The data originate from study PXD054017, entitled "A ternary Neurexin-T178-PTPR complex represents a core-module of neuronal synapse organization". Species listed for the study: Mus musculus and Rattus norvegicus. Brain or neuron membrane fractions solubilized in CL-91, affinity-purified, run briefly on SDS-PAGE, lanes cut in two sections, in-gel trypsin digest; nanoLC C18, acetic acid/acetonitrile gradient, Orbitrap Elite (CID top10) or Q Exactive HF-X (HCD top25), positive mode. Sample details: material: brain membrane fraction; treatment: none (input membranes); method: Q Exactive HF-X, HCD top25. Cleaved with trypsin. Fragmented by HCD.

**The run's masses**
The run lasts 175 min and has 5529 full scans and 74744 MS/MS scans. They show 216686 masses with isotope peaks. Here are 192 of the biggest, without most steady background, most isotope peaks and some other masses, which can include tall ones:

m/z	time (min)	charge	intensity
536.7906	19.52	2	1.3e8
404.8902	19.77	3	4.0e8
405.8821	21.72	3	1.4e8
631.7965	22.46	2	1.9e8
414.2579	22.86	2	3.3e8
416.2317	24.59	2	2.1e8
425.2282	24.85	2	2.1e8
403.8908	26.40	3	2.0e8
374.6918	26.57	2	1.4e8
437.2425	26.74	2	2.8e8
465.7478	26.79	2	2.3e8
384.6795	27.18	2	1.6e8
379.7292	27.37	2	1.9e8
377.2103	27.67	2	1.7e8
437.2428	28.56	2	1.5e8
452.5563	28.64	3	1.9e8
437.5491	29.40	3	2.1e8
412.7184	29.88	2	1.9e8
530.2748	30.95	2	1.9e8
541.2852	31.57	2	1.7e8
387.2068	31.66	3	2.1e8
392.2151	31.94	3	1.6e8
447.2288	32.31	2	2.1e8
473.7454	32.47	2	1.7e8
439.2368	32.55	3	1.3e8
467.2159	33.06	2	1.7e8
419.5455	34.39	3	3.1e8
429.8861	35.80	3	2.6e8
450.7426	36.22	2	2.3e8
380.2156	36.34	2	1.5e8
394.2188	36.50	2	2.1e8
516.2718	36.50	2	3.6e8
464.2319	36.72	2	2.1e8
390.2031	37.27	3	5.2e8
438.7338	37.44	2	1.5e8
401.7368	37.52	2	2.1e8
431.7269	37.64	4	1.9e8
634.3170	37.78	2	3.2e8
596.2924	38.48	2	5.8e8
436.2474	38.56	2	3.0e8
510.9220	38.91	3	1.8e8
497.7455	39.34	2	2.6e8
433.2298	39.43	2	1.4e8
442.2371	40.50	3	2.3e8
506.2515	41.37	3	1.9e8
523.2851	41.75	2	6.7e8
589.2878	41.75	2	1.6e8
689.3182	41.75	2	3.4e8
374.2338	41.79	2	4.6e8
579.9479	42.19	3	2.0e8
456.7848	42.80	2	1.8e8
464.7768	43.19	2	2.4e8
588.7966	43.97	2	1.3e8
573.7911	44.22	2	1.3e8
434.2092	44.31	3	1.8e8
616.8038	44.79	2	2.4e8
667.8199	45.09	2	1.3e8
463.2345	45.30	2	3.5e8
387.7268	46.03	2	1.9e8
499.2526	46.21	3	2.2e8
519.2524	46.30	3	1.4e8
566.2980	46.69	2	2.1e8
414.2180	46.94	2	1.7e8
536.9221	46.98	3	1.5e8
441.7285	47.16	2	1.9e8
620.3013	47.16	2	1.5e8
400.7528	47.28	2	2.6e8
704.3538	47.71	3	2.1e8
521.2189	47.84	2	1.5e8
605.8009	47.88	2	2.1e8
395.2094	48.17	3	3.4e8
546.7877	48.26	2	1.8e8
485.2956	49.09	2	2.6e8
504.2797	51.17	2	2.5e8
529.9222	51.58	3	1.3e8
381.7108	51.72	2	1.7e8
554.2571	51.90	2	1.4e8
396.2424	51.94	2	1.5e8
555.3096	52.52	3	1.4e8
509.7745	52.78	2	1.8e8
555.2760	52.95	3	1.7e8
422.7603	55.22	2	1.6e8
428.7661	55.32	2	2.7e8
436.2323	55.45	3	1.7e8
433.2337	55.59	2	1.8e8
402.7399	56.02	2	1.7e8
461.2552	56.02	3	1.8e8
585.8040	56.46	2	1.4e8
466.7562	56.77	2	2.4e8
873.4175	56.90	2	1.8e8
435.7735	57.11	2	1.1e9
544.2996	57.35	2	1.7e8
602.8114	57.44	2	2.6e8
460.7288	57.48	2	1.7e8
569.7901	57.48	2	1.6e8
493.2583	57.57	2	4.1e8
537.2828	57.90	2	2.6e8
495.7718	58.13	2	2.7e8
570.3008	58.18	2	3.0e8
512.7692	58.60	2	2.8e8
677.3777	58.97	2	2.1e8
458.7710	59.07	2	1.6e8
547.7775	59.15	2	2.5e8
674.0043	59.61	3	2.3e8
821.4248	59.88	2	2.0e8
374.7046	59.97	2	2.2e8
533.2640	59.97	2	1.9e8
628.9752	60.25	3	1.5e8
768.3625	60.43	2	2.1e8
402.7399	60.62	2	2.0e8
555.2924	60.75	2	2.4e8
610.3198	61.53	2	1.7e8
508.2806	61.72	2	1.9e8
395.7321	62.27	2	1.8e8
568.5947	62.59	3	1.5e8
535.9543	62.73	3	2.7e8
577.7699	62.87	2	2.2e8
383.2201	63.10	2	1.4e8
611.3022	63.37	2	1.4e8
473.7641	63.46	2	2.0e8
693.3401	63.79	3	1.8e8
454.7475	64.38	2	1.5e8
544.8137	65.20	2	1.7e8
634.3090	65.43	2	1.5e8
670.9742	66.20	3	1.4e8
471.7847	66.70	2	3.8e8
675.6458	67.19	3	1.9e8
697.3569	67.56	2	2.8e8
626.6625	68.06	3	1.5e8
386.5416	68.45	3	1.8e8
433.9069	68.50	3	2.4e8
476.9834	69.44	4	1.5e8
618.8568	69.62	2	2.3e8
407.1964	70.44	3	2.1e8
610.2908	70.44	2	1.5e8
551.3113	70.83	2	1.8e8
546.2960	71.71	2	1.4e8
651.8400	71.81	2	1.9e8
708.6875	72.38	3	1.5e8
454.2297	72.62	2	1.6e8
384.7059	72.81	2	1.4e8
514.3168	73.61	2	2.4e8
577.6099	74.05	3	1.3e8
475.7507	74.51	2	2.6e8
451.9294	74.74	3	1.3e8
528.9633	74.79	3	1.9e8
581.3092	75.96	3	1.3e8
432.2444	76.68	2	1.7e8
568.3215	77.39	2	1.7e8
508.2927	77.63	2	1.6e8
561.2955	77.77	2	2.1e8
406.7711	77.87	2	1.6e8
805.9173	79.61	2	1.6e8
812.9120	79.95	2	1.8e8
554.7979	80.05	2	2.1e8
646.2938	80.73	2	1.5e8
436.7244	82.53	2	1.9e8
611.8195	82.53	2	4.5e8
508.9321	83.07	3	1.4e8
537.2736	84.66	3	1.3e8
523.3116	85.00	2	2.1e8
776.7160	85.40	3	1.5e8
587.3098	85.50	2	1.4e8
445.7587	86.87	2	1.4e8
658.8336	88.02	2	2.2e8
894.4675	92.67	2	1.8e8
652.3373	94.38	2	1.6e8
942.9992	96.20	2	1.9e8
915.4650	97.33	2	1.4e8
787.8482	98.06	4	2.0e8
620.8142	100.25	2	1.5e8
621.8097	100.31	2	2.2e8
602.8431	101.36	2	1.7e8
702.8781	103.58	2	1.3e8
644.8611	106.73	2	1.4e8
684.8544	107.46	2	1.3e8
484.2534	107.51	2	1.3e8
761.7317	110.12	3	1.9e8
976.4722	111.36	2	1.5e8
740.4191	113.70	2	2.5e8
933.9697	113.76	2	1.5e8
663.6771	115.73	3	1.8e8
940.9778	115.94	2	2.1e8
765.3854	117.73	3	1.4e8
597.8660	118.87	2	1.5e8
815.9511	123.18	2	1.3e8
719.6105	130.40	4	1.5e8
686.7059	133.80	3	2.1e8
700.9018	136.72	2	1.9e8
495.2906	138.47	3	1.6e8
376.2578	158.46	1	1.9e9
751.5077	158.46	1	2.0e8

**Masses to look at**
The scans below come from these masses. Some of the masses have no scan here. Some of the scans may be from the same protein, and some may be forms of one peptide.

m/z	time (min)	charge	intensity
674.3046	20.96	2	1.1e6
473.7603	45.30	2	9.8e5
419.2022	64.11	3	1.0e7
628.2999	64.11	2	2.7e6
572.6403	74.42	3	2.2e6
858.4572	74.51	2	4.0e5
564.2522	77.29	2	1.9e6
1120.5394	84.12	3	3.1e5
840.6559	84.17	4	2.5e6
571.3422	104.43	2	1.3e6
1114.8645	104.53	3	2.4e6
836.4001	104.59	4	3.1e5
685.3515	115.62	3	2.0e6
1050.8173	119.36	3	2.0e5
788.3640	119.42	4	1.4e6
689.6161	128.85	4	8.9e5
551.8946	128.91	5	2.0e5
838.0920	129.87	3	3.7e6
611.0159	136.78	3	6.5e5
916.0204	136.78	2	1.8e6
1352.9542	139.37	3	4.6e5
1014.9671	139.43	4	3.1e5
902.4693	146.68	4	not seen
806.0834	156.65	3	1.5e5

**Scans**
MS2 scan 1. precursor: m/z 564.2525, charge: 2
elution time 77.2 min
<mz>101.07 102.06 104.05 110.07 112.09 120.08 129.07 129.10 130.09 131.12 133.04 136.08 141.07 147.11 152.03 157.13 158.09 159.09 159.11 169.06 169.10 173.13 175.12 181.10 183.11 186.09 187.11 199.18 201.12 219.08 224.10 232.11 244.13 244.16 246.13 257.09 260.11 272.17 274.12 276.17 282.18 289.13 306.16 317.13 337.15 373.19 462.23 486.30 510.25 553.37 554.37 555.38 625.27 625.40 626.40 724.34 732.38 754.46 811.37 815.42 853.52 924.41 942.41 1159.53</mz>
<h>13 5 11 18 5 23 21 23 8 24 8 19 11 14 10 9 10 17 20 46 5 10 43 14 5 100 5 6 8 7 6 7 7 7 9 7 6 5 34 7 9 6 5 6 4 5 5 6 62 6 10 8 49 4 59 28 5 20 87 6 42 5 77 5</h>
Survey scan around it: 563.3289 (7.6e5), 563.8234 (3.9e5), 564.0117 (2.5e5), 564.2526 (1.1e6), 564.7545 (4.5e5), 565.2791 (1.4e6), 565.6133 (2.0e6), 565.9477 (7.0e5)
Likeliest peptide: GQMSVDGFMR [0.99]
Assigned peaks: 101.07 Imm-Q; 104.05 Imm-M; 112.09 Imm-R-NH3; 120.08 Imm-F; 158.09 a2+; 159.11 internal-SV-CO; 169.06 b2-NH3+; 169.10 internal-SV-H2O; 175.12 y1+; 186.09 b2+; 187.11 internal-SV; 219.08 internal-MS; 232.11 internal-QM-CO; 260.11 internal-QM; 289.13 a3+; 306.16 y2+; 317.13 b3+; 510.25 y4+; 625.27 y5+; 724.34 y6+; 811.37 y7+; 924.41 y8-H2O+; 942.41 y8+

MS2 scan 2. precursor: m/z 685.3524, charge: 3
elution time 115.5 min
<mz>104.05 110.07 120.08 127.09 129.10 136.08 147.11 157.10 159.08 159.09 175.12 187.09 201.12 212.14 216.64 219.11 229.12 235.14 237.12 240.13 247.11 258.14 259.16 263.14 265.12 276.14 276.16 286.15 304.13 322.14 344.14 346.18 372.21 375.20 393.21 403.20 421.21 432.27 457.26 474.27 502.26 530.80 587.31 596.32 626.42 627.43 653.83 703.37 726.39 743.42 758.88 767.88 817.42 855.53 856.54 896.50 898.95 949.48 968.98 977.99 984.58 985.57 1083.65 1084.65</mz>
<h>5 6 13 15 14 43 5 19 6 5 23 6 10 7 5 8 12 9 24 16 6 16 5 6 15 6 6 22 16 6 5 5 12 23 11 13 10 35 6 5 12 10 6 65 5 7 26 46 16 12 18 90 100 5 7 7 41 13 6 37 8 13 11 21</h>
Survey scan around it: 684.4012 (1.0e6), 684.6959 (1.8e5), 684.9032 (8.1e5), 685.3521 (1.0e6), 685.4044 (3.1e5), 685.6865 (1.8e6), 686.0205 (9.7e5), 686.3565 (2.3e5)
Likeliest peptide: VGTYVEVDMFGLPVDTRR [0.99]
Assigned peaks: 104.05 Imm-M; 120.08 Imm-F; 129.10 a2+; 136.08 Imm-Y; 157.10 b2+; 159.08 internal-GT; 175.12 y1+; 201.12 internal-VE-CO; 216.64 y3++; 229.12 internal-VE; 235.14 internal-YV-CO; 237.12 internal-TY-CO; 240.13 b3-H2O+; 247.11 internal-TY-H2O; 258.14 b3+; 263.14 internal-YV; 265.12 internal-TY; 304.13 internal-GTY-H2O; 322.14 internal-GTY; 344.14 internal-EVD; 372.21 y6++; 393.21 a4+; 403.20 b4-H2O+; 421.21 b4+; 432.27 y3+; 457.26 y8++; 502.26 b5-H2O+; 530.80 y9++; 587.31 y10-H2O++; 596.32 y10++; 653.83 y11++; 703.37 y12++; 726.39 y6-NH3+; 743.42 y6+; 758.88 y13-H2O++; 767.88 y13++; 817.42 y14++; 896.50 y8-NH3+; 898.95 y15++; 949.48 y16++; 968.98 y17-H2O++; 977.99 y17++

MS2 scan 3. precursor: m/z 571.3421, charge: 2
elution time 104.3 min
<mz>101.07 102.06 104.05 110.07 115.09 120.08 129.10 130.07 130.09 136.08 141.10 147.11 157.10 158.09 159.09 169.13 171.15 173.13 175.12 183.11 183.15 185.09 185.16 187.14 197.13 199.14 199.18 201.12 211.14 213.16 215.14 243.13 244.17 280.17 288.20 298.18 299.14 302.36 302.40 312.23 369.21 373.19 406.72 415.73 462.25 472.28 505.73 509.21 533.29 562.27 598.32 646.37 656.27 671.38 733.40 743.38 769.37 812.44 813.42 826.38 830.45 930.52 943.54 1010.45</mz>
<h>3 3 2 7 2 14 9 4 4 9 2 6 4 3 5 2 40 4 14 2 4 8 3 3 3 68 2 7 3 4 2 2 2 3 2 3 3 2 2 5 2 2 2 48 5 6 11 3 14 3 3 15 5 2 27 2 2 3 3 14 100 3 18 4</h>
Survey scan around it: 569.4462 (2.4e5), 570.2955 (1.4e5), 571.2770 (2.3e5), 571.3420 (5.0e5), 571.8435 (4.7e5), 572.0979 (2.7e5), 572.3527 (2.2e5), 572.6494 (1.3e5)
Likeliest peptide: VVLPSLAC(+71.04)LR [0.90]
Assigned peaks: 157.10 internal-PS-CO; 158.09 y1-NH3+; 171.15 a2+; 173.13 internal-SL-CO; 175.12 y1+; 183.11 internal-SL-H2O; 183.15 internal-LP-CO; 185.09 internal-PS; 185.16 internal-VL-CO; 199.14 b2+; 201.12 internal-SL; 211.14 internal-LP; 213.16 internal-VL; 280.17 internal-LPS-H2O; 288.20 y2+; 298.18 internal-LPS; 312.23 b3+; 369.21 internal-PSLA; 406.72 y7-H2O++; 415.73 y7++; 462.25 y3+; 472.28 y8++; 533.29 y4+; 646.37 y5+; 733.40 y6+; 812.44 y7-H2O+; 813.42 y7-NH3+; 830.45 y7+; 943.54 y8+

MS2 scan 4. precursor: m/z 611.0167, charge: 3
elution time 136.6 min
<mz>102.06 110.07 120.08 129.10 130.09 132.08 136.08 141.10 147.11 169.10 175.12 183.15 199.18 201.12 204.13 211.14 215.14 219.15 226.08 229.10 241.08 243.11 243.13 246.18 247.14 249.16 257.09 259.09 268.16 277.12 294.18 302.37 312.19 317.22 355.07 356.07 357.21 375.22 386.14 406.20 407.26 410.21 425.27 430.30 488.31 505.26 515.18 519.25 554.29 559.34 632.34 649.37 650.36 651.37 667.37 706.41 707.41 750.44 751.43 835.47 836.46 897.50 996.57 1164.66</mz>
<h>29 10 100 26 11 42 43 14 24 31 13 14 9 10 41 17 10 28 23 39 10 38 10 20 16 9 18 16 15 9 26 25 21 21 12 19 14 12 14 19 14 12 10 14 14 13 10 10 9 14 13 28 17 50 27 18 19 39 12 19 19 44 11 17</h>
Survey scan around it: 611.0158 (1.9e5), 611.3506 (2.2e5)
Likeliest peptide: NQPLTLPAVFVYIEVK [0.99]
Assigned peaks: 102.06 Imm-E; 120.08 Imm-F; 129.10 y1-H2O+; 130.09 y1-NH3+; 136.08 Imm-Y; 141.10 internal-PA-CO; 147.11 y1+; 169.10 internal-PA; 183.15 internal-PL-CO; 211.14 internal-PL; 215.14 internal-LT; 219.15 internal-VF-CO; 226.08 b2-NH3+; 243.11 b2+; 243.13 internal-IE; 246.18 y2+; 247.14 internal-VF; 268.16 internal-PAV; 294.18 internal-PLT-H2O; 312.19 internal-PLT; 357.21 y3-H2O+; 375.22 y3+; 406.20 internal-YIE; 410.21 internal-FVY; 425.27 internal-PLTL; 488.31 y4+; 505.26 internal-VYIE; 554.29 b5+; 649.37 b6-H2O+; 650.36 b6-H2O+ isotope; 651.37 y5+; 667.37 b6+; 750.44 y6+; 751.43 y6+ isotope; 835.47 b8+; 836.46 b8+ isotope; 897.50 y7+; 996.57 y8+; 1164.66 y10+

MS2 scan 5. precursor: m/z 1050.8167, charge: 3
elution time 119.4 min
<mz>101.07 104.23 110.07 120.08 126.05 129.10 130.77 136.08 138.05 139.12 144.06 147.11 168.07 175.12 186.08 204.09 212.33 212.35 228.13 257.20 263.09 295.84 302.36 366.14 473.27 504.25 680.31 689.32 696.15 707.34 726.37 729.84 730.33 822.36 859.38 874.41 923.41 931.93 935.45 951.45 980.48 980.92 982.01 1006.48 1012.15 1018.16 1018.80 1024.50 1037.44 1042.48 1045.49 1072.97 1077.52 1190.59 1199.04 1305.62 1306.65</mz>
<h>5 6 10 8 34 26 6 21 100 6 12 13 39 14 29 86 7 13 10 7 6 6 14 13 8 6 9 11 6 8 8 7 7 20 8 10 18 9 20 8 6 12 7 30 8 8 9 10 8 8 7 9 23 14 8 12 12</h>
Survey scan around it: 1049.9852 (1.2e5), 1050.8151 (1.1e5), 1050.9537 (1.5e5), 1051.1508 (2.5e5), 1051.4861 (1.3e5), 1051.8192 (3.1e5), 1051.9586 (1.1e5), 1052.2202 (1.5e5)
Likeliest peptide: KKSEPSS(+79.97)PDHGSSAIEQDLAALDAEMTQK [0.50]; alternatively KKSEPS(+79.97)SPDHGSSAIEQDLAALDAEMTQK [0.15]; alternatively KKSEPSSPDHGS(+79.97)SAIEQDLAALDAEMTQK [0.10]; alternatively KKSEPSSPDHGSS(+79.97)AIEQDLAALDAEMTQK [0.10]
Same sequence; the site is what is uncertain.
Assigned peaks (top candidate): 101.07 Imm-Q; 110.07 Imm-H; 129.10 b2++; 147.11 y1+; 228.13 b4-H2O++; 257.20 b2+; 473.27 b4+; 689.32 y6-H2O+; 707.34 y6+; 726.37 b7-H3PO4+; 822.36 y7+; 859.38 b16++; 874.41 b17-H3PO4++; 923.41 b17++; 931.93 b18-H3PO4++; 935.45 y8+; 980.48 y19-H2O++; 980.92 b18++; 1006.48 y9+; 1018.16 p-H3PO4+++; 1037.44 b19++; 1072.97 b20++; 1077.52 y10+; 1190.59 y11+; 1305.62 y12+

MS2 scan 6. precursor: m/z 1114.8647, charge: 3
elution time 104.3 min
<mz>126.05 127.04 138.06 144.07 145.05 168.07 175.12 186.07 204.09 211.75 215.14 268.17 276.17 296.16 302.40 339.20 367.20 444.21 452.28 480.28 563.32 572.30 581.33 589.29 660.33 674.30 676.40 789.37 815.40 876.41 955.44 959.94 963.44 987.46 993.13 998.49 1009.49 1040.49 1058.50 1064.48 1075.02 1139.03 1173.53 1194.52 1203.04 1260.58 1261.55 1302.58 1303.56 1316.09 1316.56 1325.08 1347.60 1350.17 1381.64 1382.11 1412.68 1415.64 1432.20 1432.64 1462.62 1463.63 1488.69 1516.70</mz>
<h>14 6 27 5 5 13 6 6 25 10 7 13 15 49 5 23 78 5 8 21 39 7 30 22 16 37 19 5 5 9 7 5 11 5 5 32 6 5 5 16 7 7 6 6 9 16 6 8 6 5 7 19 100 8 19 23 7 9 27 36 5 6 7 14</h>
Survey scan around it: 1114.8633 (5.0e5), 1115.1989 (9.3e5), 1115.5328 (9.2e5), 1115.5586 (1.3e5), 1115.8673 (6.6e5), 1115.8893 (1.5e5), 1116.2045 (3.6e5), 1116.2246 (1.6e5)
Likeliest peptide: (-17.03)-QLAALTLEDEEEVKKEADPGETSSEAPSETR [0.99]
Assigned peaks: 175.12 y1+; 215.14 internal-LT; 268.17 a3+; 276.17 y2+; 296.16 b3+; 339.20 a4+; 367.20 b4+; 444.21 internal-KEAD; 452.28 a5+; 480.28 b5+; 563.32 b6-H2O+; 581.33 b6+; 589.29 y5+; 660.33 y6+; 674.30 y13++; 676.40 b7-H2O+; 789.37 y7+; 876.41 y8+; 959.94 y18++; 963.44 y9+; 998.49 b18++; 1009.49 y19++; 1064.48 y10+; 1194.52 y22-NH3++; 1203.04 y22++; 1260.58 y23++; 1316.09 y24-H2O++; 1316.56 y24-NH3++; 1325.08 y24++; 1347.60 y13+; 1381.64 y25++; 1462.62 y14+; 1463.63 y14+ isotope; 1488.69 y27++

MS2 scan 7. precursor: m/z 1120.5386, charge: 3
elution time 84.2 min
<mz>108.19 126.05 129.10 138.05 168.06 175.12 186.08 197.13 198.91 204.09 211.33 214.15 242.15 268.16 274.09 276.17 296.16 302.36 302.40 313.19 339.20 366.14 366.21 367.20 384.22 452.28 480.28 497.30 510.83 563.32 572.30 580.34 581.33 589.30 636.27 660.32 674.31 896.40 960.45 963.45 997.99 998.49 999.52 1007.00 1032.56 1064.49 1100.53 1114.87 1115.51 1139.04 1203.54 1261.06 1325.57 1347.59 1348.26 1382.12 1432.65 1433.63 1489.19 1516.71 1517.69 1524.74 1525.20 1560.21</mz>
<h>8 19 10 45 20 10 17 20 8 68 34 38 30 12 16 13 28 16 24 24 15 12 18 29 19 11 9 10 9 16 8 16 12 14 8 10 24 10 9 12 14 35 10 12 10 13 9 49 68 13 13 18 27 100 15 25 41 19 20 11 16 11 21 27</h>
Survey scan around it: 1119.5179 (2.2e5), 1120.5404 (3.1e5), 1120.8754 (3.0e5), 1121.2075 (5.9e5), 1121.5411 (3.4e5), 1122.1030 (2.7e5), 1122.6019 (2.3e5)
Compared with scan 6, this peptide measures about 17.02 Da heavier. Shared peaks include scan 6's y1+, y2+, y5+, y6+, y9+, y10+, y13+ and y13++. Moved by the same mass, divided by the ion's charge: that scan's b3+ to 313.19, b4+ to 384.22, b5+ to 497.30, b18++ to 1007.00.
Likeliest peptide: QLAALTLEDEEEVKKEADPGETSSEAPSETR [0.90]
Assigned peaks: 175.12 y1+; 214.15 a2+; 242.15 b2+; 276.17 y2+; 296.16 b3-NH3+; 313.19 b3+; 366.21 b4-H2O+; 367.20 b4-NH3+; 384.22 b4+; 480.28 b5-NH3+; 497.30 b5+; 580.34 b6-H2O+; 581.33 b6-NH3+; 589.30 y5+; 660.32 y6+; 674.31 y13++; 963.45 y9+; 997.99 b18-H2O++; 998.49 b18-NH3++; 1007.00 b18++; 1064.49 y10+; 1114.87 p-NH3+++; 1347.59 y13+

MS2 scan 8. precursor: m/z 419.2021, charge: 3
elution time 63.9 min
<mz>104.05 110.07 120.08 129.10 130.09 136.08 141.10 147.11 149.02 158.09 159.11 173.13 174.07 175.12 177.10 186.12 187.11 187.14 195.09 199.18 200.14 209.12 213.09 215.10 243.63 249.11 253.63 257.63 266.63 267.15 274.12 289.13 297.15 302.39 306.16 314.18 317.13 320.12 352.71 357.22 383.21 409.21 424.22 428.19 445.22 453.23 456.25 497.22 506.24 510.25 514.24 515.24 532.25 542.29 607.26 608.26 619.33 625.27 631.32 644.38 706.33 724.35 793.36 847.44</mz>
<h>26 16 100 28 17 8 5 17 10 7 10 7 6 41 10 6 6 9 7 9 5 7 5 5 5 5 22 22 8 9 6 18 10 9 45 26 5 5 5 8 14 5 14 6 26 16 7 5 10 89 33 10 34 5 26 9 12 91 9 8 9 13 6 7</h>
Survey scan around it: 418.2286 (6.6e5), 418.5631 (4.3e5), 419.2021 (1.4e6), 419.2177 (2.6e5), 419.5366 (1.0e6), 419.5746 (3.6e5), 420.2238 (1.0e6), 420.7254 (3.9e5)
Relative to scan 1, the neutral mass is about 128.09 Da heavier. Recurring here: that scan's y1+, y2+, y4+, y5+ and y6+. Shifted by that mass: that scan's b2+ to 314.18 (b3+ here), b3+ to 445.22 (b4+ here).
Likeliest peptide: KGQMSVDGFMR [0.99]
Assigned peaks: 104.05 Imm-M; 120.08 Imm-F; 158.09 y1-NH3+; 159.11 internal-SV-CO; 175.12 y1+; 186.12 b2+; 187.11 internal-SV; 215.10 internal-VD; 257.63 b5-H2O++; 266.63 b5++; 289.13 y2-NH3+; 297.15 b3-NH3+; 306.16 y2+; 314.18 b3+; 317.13 internal-GQM; 320.12 internal-DGF; 428.19 b4-NH3+; 445.22 b4+; 453.23 y3+; 510.25 y4+; 514.24 b5-H2O+; 515.24 b5-H2O+ isotope; 532.25 b5+; 607.26 y5-H2O+; 625.27 y5+; 631.32 b6+; 706.33 y6-H2O+; 724.35 y6+; 793.36 y7-H2O+

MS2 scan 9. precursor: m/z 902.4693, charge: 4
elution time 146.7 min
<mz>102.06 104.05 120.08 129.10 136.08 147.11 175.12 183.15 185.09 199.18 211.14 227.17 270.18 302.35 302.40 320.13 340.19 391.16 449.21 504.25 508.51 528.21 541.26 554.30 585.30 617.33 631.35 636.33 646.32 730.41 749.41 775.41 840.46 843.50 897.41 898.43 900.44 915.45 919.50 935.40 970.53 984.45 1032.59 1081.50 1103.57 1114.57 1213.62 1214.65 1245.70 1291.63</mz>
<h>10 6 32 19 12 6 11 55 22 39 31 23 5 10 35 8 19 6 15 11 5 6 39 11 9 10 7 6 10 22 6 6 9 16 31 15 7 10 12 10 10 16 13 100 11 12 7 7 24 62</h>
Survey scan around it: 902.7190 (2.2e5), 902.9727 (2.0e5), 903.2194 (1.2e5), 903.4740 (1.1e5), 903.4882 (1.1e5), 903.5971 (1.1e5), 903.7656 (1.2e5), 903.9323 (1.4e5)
Likeliest peptide: LIFGDALLMEPLEKYPLESGVPLPSPMDLMYK [0.90]
Assigned peaks: 102.06 Imm-E; 104.05 Imm-M; 120.08 Imm-F; 129.10 y1-H2O+; 136.08 Imm-Y; 147.11 y1+; 183.15 internal-PL-CO; 185.09 internal-PS; 199.18 a2+; 211.14 internal-PL; 227.17 b2+; 320.13 internal-FGD; 340.19 internal-EPL; 391.16 internal-FGDA; 449.21 y7++; 528.21 internal-PSPMD; 541.26 y9++; 554.30 y4+; 617.33 b6+; 631.35 internal-PLEKY; 646.32 y11++; 730.41 b7+; 843.50 b8+; 897.41 y7+; 898.43 y7+ isotope; 984.45 y8+; 1081.50 y9+; 1103.57 b10+; 1291.63 y11+

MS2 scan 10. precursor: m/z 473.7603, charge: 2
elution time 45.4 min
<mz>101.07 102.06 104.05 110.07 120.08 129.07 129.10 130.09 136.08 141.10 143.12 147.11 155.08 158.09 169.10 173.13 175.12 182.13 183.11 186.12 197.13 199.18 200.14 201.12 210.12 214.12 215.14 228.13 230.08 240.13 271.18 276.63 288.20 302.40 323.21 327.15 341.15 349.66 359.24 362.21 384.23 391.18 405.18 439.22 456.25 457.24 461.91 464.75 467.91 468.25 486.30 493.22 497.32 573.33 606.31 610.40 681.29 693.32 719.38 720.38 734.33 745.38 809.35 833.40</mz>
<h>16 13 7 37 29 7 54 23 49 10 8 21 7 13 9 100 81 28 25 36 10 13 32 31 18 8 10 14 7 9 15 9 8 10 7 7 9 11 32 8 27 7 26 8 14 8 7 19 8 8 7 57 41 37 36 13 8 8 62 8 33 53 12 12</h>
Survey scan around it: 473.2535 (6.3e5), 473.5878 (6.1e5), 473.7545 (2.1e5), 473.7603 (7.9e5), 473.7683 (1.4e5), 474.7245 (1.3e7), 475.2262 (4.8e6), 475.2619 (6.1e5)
Likeliest peptide: QVLLSGC(+71.04)R [0.70]
Assigned peaks: 101.07 a1+; 158.09 y1-NH3+; 175.12 y1+; 200.14 a2+; 210.12 b2-H2O+; 228.13 b2+; 323.21 b3-H2O+; 464.75 p-H2O++; 493.22 y4+; 719.38 y6+

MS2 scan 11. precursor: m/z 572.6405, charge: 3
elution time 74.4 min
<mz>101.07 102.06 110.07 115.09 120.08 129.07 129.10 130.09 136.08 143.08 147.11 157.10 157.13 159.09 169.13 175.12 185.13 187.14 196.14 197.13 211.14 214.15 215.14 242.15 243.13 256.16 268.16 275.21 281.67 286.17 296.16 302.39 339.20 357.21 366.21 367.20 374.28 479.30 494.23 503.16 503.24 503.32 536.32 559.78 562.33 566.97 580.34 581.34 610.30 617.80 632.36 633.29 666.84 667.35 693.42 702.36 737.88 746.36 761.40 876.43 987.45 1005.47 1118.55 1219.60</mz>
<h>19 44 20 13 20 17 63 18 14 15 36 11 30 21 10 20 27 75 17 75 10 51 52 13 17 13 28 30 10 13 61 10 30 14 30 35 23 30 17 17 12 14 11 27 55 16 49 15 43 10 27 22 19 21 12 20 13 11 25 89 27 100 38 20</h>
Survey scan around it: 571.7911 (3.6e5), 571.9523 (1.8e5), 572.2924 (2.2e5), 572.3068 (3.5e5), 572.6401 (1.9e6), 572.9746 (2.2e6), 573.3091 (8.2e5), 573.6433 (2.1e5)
Likeliest peptide: QLAALTLEDEEEVKK [0.99]
Assigned peaks: 101.07 a1+; 102.06 Imm-E; 115.09 internal-AA-CO; 129.10 y1-H2O+; 130.09 y1-NH3+; 143.08 internal-AA; 147.11 y1+; 157.13 internal-LA-CO; 185.13 internal-LA; 187.14 internal-LT-CO; 197.13 internal-LT-H2O; 214.15 a2+; 215.14 internal-LT; 242.15 b2+; 243.13 internal-LE; 256.16 internal-LAA; 268.16 internal-ALT-H2O; 275.21 y2+; 286.17 internal-ALT; 296.16 b3-NH3+; 339.20 internal-EVK-H2O; 357.21 internal-EVK; 366.21 b4-H2O+; 367.20 b4-NH3+; 374.28 y3+; 479.30 b5-H2O+; 494.23 y8-H2O++; 503.16 internal-EDEE; 503.24 y8++; 503.32 y4+; 559.78 y9++; 566.97 p-NH3+++; 580.34 b6-H2O+; 581.34 b6-H2O+ isotope; 610.30 y10++; 632.36 y5+; 666.84 y11++; 667.35 y11++ isotope; 693.42 b7-H2O+; 702.36 y12++; 737.88 y13++; 761.40 y6+; 876.43 y7+; 987.45 y8-H2O+; 1005.47 y8+; 1118.55 y9+; 1219.60 y10+

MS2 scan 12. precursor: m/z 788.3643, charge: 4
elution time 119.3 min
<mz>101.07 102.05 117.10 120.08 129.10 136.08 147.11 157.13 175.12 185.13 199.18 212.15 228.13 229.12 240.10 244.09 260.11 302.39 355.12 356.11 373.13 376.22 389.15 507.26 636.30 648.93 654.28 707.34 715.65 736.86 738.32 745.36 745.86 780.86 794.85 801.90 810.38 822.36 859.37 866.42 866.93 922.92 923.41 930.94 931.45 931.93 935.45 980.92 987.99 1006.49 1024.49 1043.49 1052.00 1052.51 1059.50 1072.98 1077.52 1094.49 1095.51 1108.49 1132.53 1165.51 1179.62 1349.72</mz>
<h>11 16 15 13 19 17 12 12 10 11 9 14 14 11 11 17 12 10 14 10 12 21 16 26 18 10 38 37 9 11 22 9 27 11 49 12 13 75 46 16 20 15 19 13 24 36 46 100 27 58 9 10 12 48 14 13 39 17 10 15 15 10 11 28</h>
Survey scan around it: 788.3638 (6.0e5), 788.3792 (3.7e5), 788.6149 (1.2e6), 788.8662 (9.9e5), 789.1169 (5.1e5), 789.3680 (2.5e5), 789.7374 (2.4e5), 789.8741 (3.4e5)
Likeliest peptide: KKSEPSS(+79.97)PDHGSSAIEQDLAALDAEMTQK [0.40]; alternatively KKS(+79.97)EPSSPDHGSSAIEQDLAALDAEMTQK [0.30]; alternatively KKSEPS(+79.97)SPDHGSSAIEQDLAALDAEMTQK [0.15]; alternatively KKSEPSSPDHGS(+79.97)SAIEQDLAALDAEMTQK [0.05]
Same sequence; the site is what is uncertain.
Assigned peaks (top candidate): 101.07 Imm-Q; 102.05 Imm-E; 129.10 b2++; 147.11 y1+; 157.13 internal-AI-CO; 185.13 internal-AI; 228.13 b4-H2O++; 229.12 internal-DL; 244.09 internal-QD; 355.12 internal-EQD-H2O; 373.13 internal-EQD; 376.22 y3+; 507.26 y4+; 636.30 y5+; 654.28 b18+++; 707.34 y6+; 715.65 b20+++; 738.32 b14++; 745.86 b15-H3PO4++; 794.85 b15++; 810.38 b16-H3PO4++; 822.36 y7+; 859.37 b16++; 923.41 b17++; 931.93 b18-H3PO4++; 935.45 y8+; 980.92 b18++; 1006.49 y9+; 1059.50 y10-H2O+; 1072.98 b20++; 1077.52 y10+; 1108.49 b21++; 1132.53 b11-H3PO4+

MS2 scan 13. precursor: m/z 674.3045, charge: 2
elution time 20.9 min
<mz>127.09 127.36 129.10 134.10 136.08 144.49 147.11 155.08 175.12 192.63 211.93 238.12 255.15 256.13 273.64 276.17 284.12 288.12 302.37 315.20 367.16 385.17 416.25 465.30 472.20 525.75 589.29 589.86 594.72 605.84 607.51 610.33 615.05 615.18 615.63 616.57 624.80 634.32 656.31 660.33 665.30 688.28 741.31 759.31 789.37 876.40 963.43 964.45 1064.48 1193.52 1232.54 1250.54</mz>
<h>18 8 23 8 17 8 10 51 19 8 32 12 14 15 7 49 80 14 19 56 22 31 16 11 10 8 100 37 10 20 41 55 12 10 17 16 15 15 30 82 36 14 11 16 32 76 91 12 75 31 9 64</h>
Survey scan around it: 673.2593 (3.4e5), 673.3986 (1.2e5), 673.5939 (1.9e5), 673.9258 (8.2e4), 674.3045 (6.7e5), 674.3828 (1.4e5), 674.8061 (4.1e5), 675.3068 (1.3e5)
Relative to scan 7, this peptide measures about 2012.00 Da lighter. The peaks in common include scan 7's y1+, y2+, y5+, y6+, y9+ and y10+.
Likeliest peptide: PGETSSEAPSETR [0.99]
Assigned peaks: 127.09 a2+; 155.08 b2+; 175.12 y1+; 256.13 a3+; 276.17 y2+; 284.12 b3+; 288.12 internal-GET; 367.16 b4-H2O+; 385.17 b4+; 472.20 b5+; 589.29 y5+; 660.33 y6+; 665.30 p-H2O++; 688.28 b7+; 759.31 b8+; 789.37 y7+; 876.40 y8+; 963.43 y9+; 964.45 y9+ isotope; 1064.48 y10+; 1193.52 y11+; 1232.54 y12-H2O+; 1250.54 y12+

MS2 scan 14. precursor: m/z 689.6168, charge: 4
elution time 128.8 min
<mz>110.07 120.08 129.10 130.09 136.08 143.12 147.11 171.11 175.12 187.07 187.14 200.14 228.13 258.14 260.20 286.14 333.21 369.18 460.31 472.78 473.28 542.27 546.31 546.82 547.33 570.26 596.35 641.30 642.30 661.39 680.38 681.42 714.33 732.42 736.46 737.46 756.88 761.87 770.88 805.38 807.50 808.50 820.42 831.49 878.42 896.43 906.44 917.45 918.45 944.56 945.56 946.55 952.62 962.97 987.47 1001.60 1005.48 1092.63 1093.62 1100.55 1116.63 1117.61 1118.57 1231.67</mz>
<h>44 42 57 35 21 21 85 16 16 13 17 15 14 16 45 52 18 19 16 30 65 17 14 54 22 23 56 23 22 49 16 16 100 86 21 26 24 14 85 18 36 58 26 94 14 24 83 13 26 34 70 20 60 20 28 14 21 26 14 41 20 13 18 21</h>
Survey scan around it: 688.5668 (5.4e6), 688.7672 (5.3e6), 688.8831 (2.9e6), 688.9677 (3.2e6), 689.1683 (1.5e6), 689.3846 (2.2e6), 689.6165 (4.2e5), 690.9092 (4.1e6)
Likeliest peptide: RPDKHFDPFTEGIVDGIVANTLSVK [0.99]
Assigned peaks: 110.07 Imm-H; 120.08 Imm-F; 129.10 y1-H2O+; 130.09 y1-NH3+; 143.12 internal-GI-CO; 147.11 y1+; 171.11 internal-GI; 333.21 y3+; 369.18 b3+; 472.78 y9++; 661.39 y6+; 714.33 b12++; 732.42 y7+; 761.87 b13-H2O++; 770.88 b13++; 820.42 b14++; 831.49 y8+; 878.42 b7-H2O+; 896.43 b7+; 906.44 b16++; 944.56 y9+; 962.97 b17++; 1001.60 y10+; 1116.63 y11+
Likely co-fragmented peptide: ADVFHAYLSLLK (2+), giving 187.07 b2+; 260.20 y2+; 286.14 b3+; 460.31 y4+; 570.26 b5+; 641.30 b6+; 736.46 y6+; 807.50 y7+; 917.45 b8+

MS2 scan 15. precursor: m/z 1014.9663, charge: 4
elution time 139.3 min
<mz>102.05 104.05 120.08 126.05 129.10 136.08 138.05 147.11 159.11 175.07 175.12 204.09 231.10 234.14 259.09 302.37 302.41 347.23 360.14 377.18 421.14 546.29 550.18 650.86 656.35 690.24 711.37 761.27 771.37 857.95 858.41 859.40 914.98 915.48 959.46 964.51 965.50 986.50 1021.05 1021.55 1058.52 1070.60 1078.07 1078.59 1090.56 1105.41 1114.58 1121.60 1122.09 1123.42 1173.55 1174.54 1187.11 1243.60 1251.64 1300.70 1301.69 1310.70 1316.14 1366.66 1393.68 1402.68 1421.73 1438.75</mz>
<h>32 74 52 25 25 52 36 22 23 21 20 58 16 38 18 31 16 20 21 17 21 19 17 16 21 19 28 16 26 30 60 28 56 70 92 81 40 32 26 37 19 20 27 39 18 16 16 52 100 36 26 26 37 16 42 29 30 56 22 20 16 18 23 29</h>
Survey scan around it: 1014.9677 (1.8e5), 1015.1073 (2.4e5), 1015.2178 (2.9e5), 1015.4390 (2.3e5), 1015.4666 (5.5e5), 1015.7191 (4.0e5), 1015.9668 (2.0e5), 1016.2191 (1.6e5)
Likeliest peptide: SSMDEGTAGSEAMATEEMSNLVNYIQPVKFESFEISK [0.99]
Assigned peaks: 102.05 Imm-E; 104.05 Imm-M; 120.08 Imm-F; 129.10 y1-H2O+; 136.08 Imm-Y; 147.11 y1+; 175.07 b2+; 231.10 internal-TE; 234.14 y2+; 259.09 internal-EE; 347.23 y3+; 360.14 internal-TEE; 377.18 internal-VNY; 421.14 b4+; 550.18 b5+; 690.24 b7-H2O+; 711.37 y12-NH3++; 761.27 b8-H2O+; 857.95 y14++; 914.98 y15++; 915.48 y15++ isotope; 964.51 y16++; 986.50 y8+; 1021.05 y17++; 1021.55 y17++ isotope; 1078.07 y18++; 1105.41 b12-H2O+; 1114.58 y9+; 1121.60 y19++; 1122.09 y19++ isotope; 1123.42 b12+; 1187.11 y20++; 1251.64 y21++; 1310.70 y11+; 1316.14 y22++; 1366.66 y23++; 1393.68 y24-NH3++; 1421.73 y12-NH3+; 1438.75 y12+
Likely co-fragmented peptide: SVSFEDSLFEEC(+57.02)YFEDVTSSNTFFR (3+), giving 175.12 y1+; 771.37 y6+; 858.41 y7+; 959.46 y8+; 1058.52 y9+; 1173.55 y10+

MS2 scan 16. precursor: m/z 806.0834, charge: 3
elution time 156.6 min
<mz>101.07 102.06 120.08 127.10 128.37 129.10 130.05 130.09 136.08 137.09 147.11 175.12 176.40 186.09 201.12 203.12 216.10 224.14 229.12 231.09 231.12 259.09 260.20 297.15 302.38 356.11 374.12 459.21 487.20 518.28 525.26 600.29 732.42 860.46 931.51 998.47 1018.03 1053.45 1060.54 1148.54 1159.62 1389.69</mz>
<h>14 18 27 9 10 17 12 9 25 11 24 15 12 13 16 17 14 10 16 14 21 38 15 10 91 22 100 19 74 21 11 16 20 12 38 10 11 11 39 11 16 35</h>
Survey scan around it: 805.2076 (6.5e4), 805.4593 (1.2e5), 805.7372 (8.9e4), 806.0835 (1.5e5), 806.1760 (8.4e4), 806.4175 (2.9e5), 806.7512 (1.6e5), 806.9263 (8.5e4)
Likeliest peptide: (+27.99)-TEDLIQSVLTEVEAQTIEELK [0.75]; alternatively T(+27.99)EDLIQSVLTEVEAQTIEELK [0.10]
Same sequence; the site is what is uncertain.
Assigned peaks (top candidate): 101.07 Imm-Q; 102.06 a1+; 129.10 y1-H2O+; 130.05 b1+; 130.09 y1-NH3+; 147.11 y1+; 201.12 internal-DL-CO; 216.10 internal-QS; 229.12 internal-DL; 231.09 a2+; 259.09 b2+; 260.20 y2+; 356.11 b3-H2O+; 374.12 b3+; 459.21 a4+; 487.20 b4+; 518.28 y4+; 600.29 b5+; 732.42 y6+; 860.46 y7+; 931.51 y8+; 1060.54 y9+; 1159.62 y10+; 1389.69 y12+

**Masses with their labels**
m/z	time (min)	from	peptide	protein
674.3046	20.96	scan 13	PGETSSEAPSETR	Plcb1
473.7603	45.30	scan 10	QVLLSGC(+71.04)R (uncertain)	Plcb1 (or a close relative), if the peptide is right
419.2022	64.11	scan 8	KGQMSVDGFMR	Plcb1
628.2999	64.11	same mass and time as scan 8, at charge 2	KGQMSVDGFMR	Plcb1
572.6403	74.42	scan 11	QLAALTLEDEEEVKK	Plcb1
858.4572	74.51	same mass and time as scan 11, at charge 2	QLAALTLEDEEEVKK	Plcb1
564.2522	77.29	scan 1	GQMSVDGFMR	Plcb1
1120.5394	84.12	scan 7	QLAALTLEDEEEVKKEADPGETSSEAPSETR	Plcb1
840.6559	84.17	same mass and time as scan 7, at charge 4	QLAALTLEDEEEVKKEADPGETSSEAPSETR	Plcb1
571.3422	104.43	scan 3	VVLPSLAC(+71.04)LR	Plcb1
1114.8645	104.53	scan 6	(-17.03)-QLAALTLEDEEEVKKEADPGETSSEAPSETR	Plcb1
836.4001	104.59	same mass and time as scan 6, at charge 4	(-17.03)-QLAALTLEDEEEVKKEADPGETSSEAPSETR	Plcb1
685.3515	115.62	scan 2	VGTYVEVDMFGLPVDTRR	Plcb1
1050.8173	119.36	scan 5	KKSEPSS(+79.97)PDHGSSAIEQDLAALDAEMTQK (site uncertain)	Plcb1
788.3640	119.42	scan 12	KKSEPSS(+79.97)PDHGSSAIEQDLAALDAEMTQK (site uncertain)	Plcb1
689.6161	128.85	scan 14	RPDKHFDPFTEGIVDGIVANTLSVK	Plcb1
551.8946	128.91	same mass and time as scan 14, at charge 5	RPDKHFDPFTEGIVDGIVANTLSVK	Plcb1
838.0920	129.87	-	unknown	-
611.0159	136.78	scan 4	NQPLTLPAVFVYIEVK	Plcb1
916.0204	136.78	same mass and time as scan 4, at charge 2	NQPLTLPAVFVYIEVK	Plcb1
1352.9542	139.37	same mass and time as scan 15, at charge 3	SSMDEGTAGSEAMATEEMSNLVNYIQPVKFESFEISK	Plcb1
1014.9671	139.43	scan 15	SSMDEGTAGSEAMATEEMSNLVNYIQPVKFESFEISK	Plcb1
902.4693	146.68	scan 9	LIFGDALLMEPLEKYPLESGVPLPSPMDLMYK	Plcb1
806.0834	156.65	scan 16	(+27.99)-TEDLIQSVLTEVEAQTIEELK (site uncertain)	Plcb1

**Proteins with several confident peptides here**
- Scans 1, 2, 3, 4, 5, 6, 7, 8, 9, 11, 12, 13, 14, 15 and 16: 13 peptides of 1-phosphatidylinositol 4,5-bisphosphate phosphodiesterase beta-1 (Plcb1, Q9Z1B3). These scans cover residues 287-297, 430-461, 523-559, 657-681, 693-710, 737-746, 781-796, 826-856, 894-914 and 976-1004 of its 1216 residues. Scan 10 may belong here too.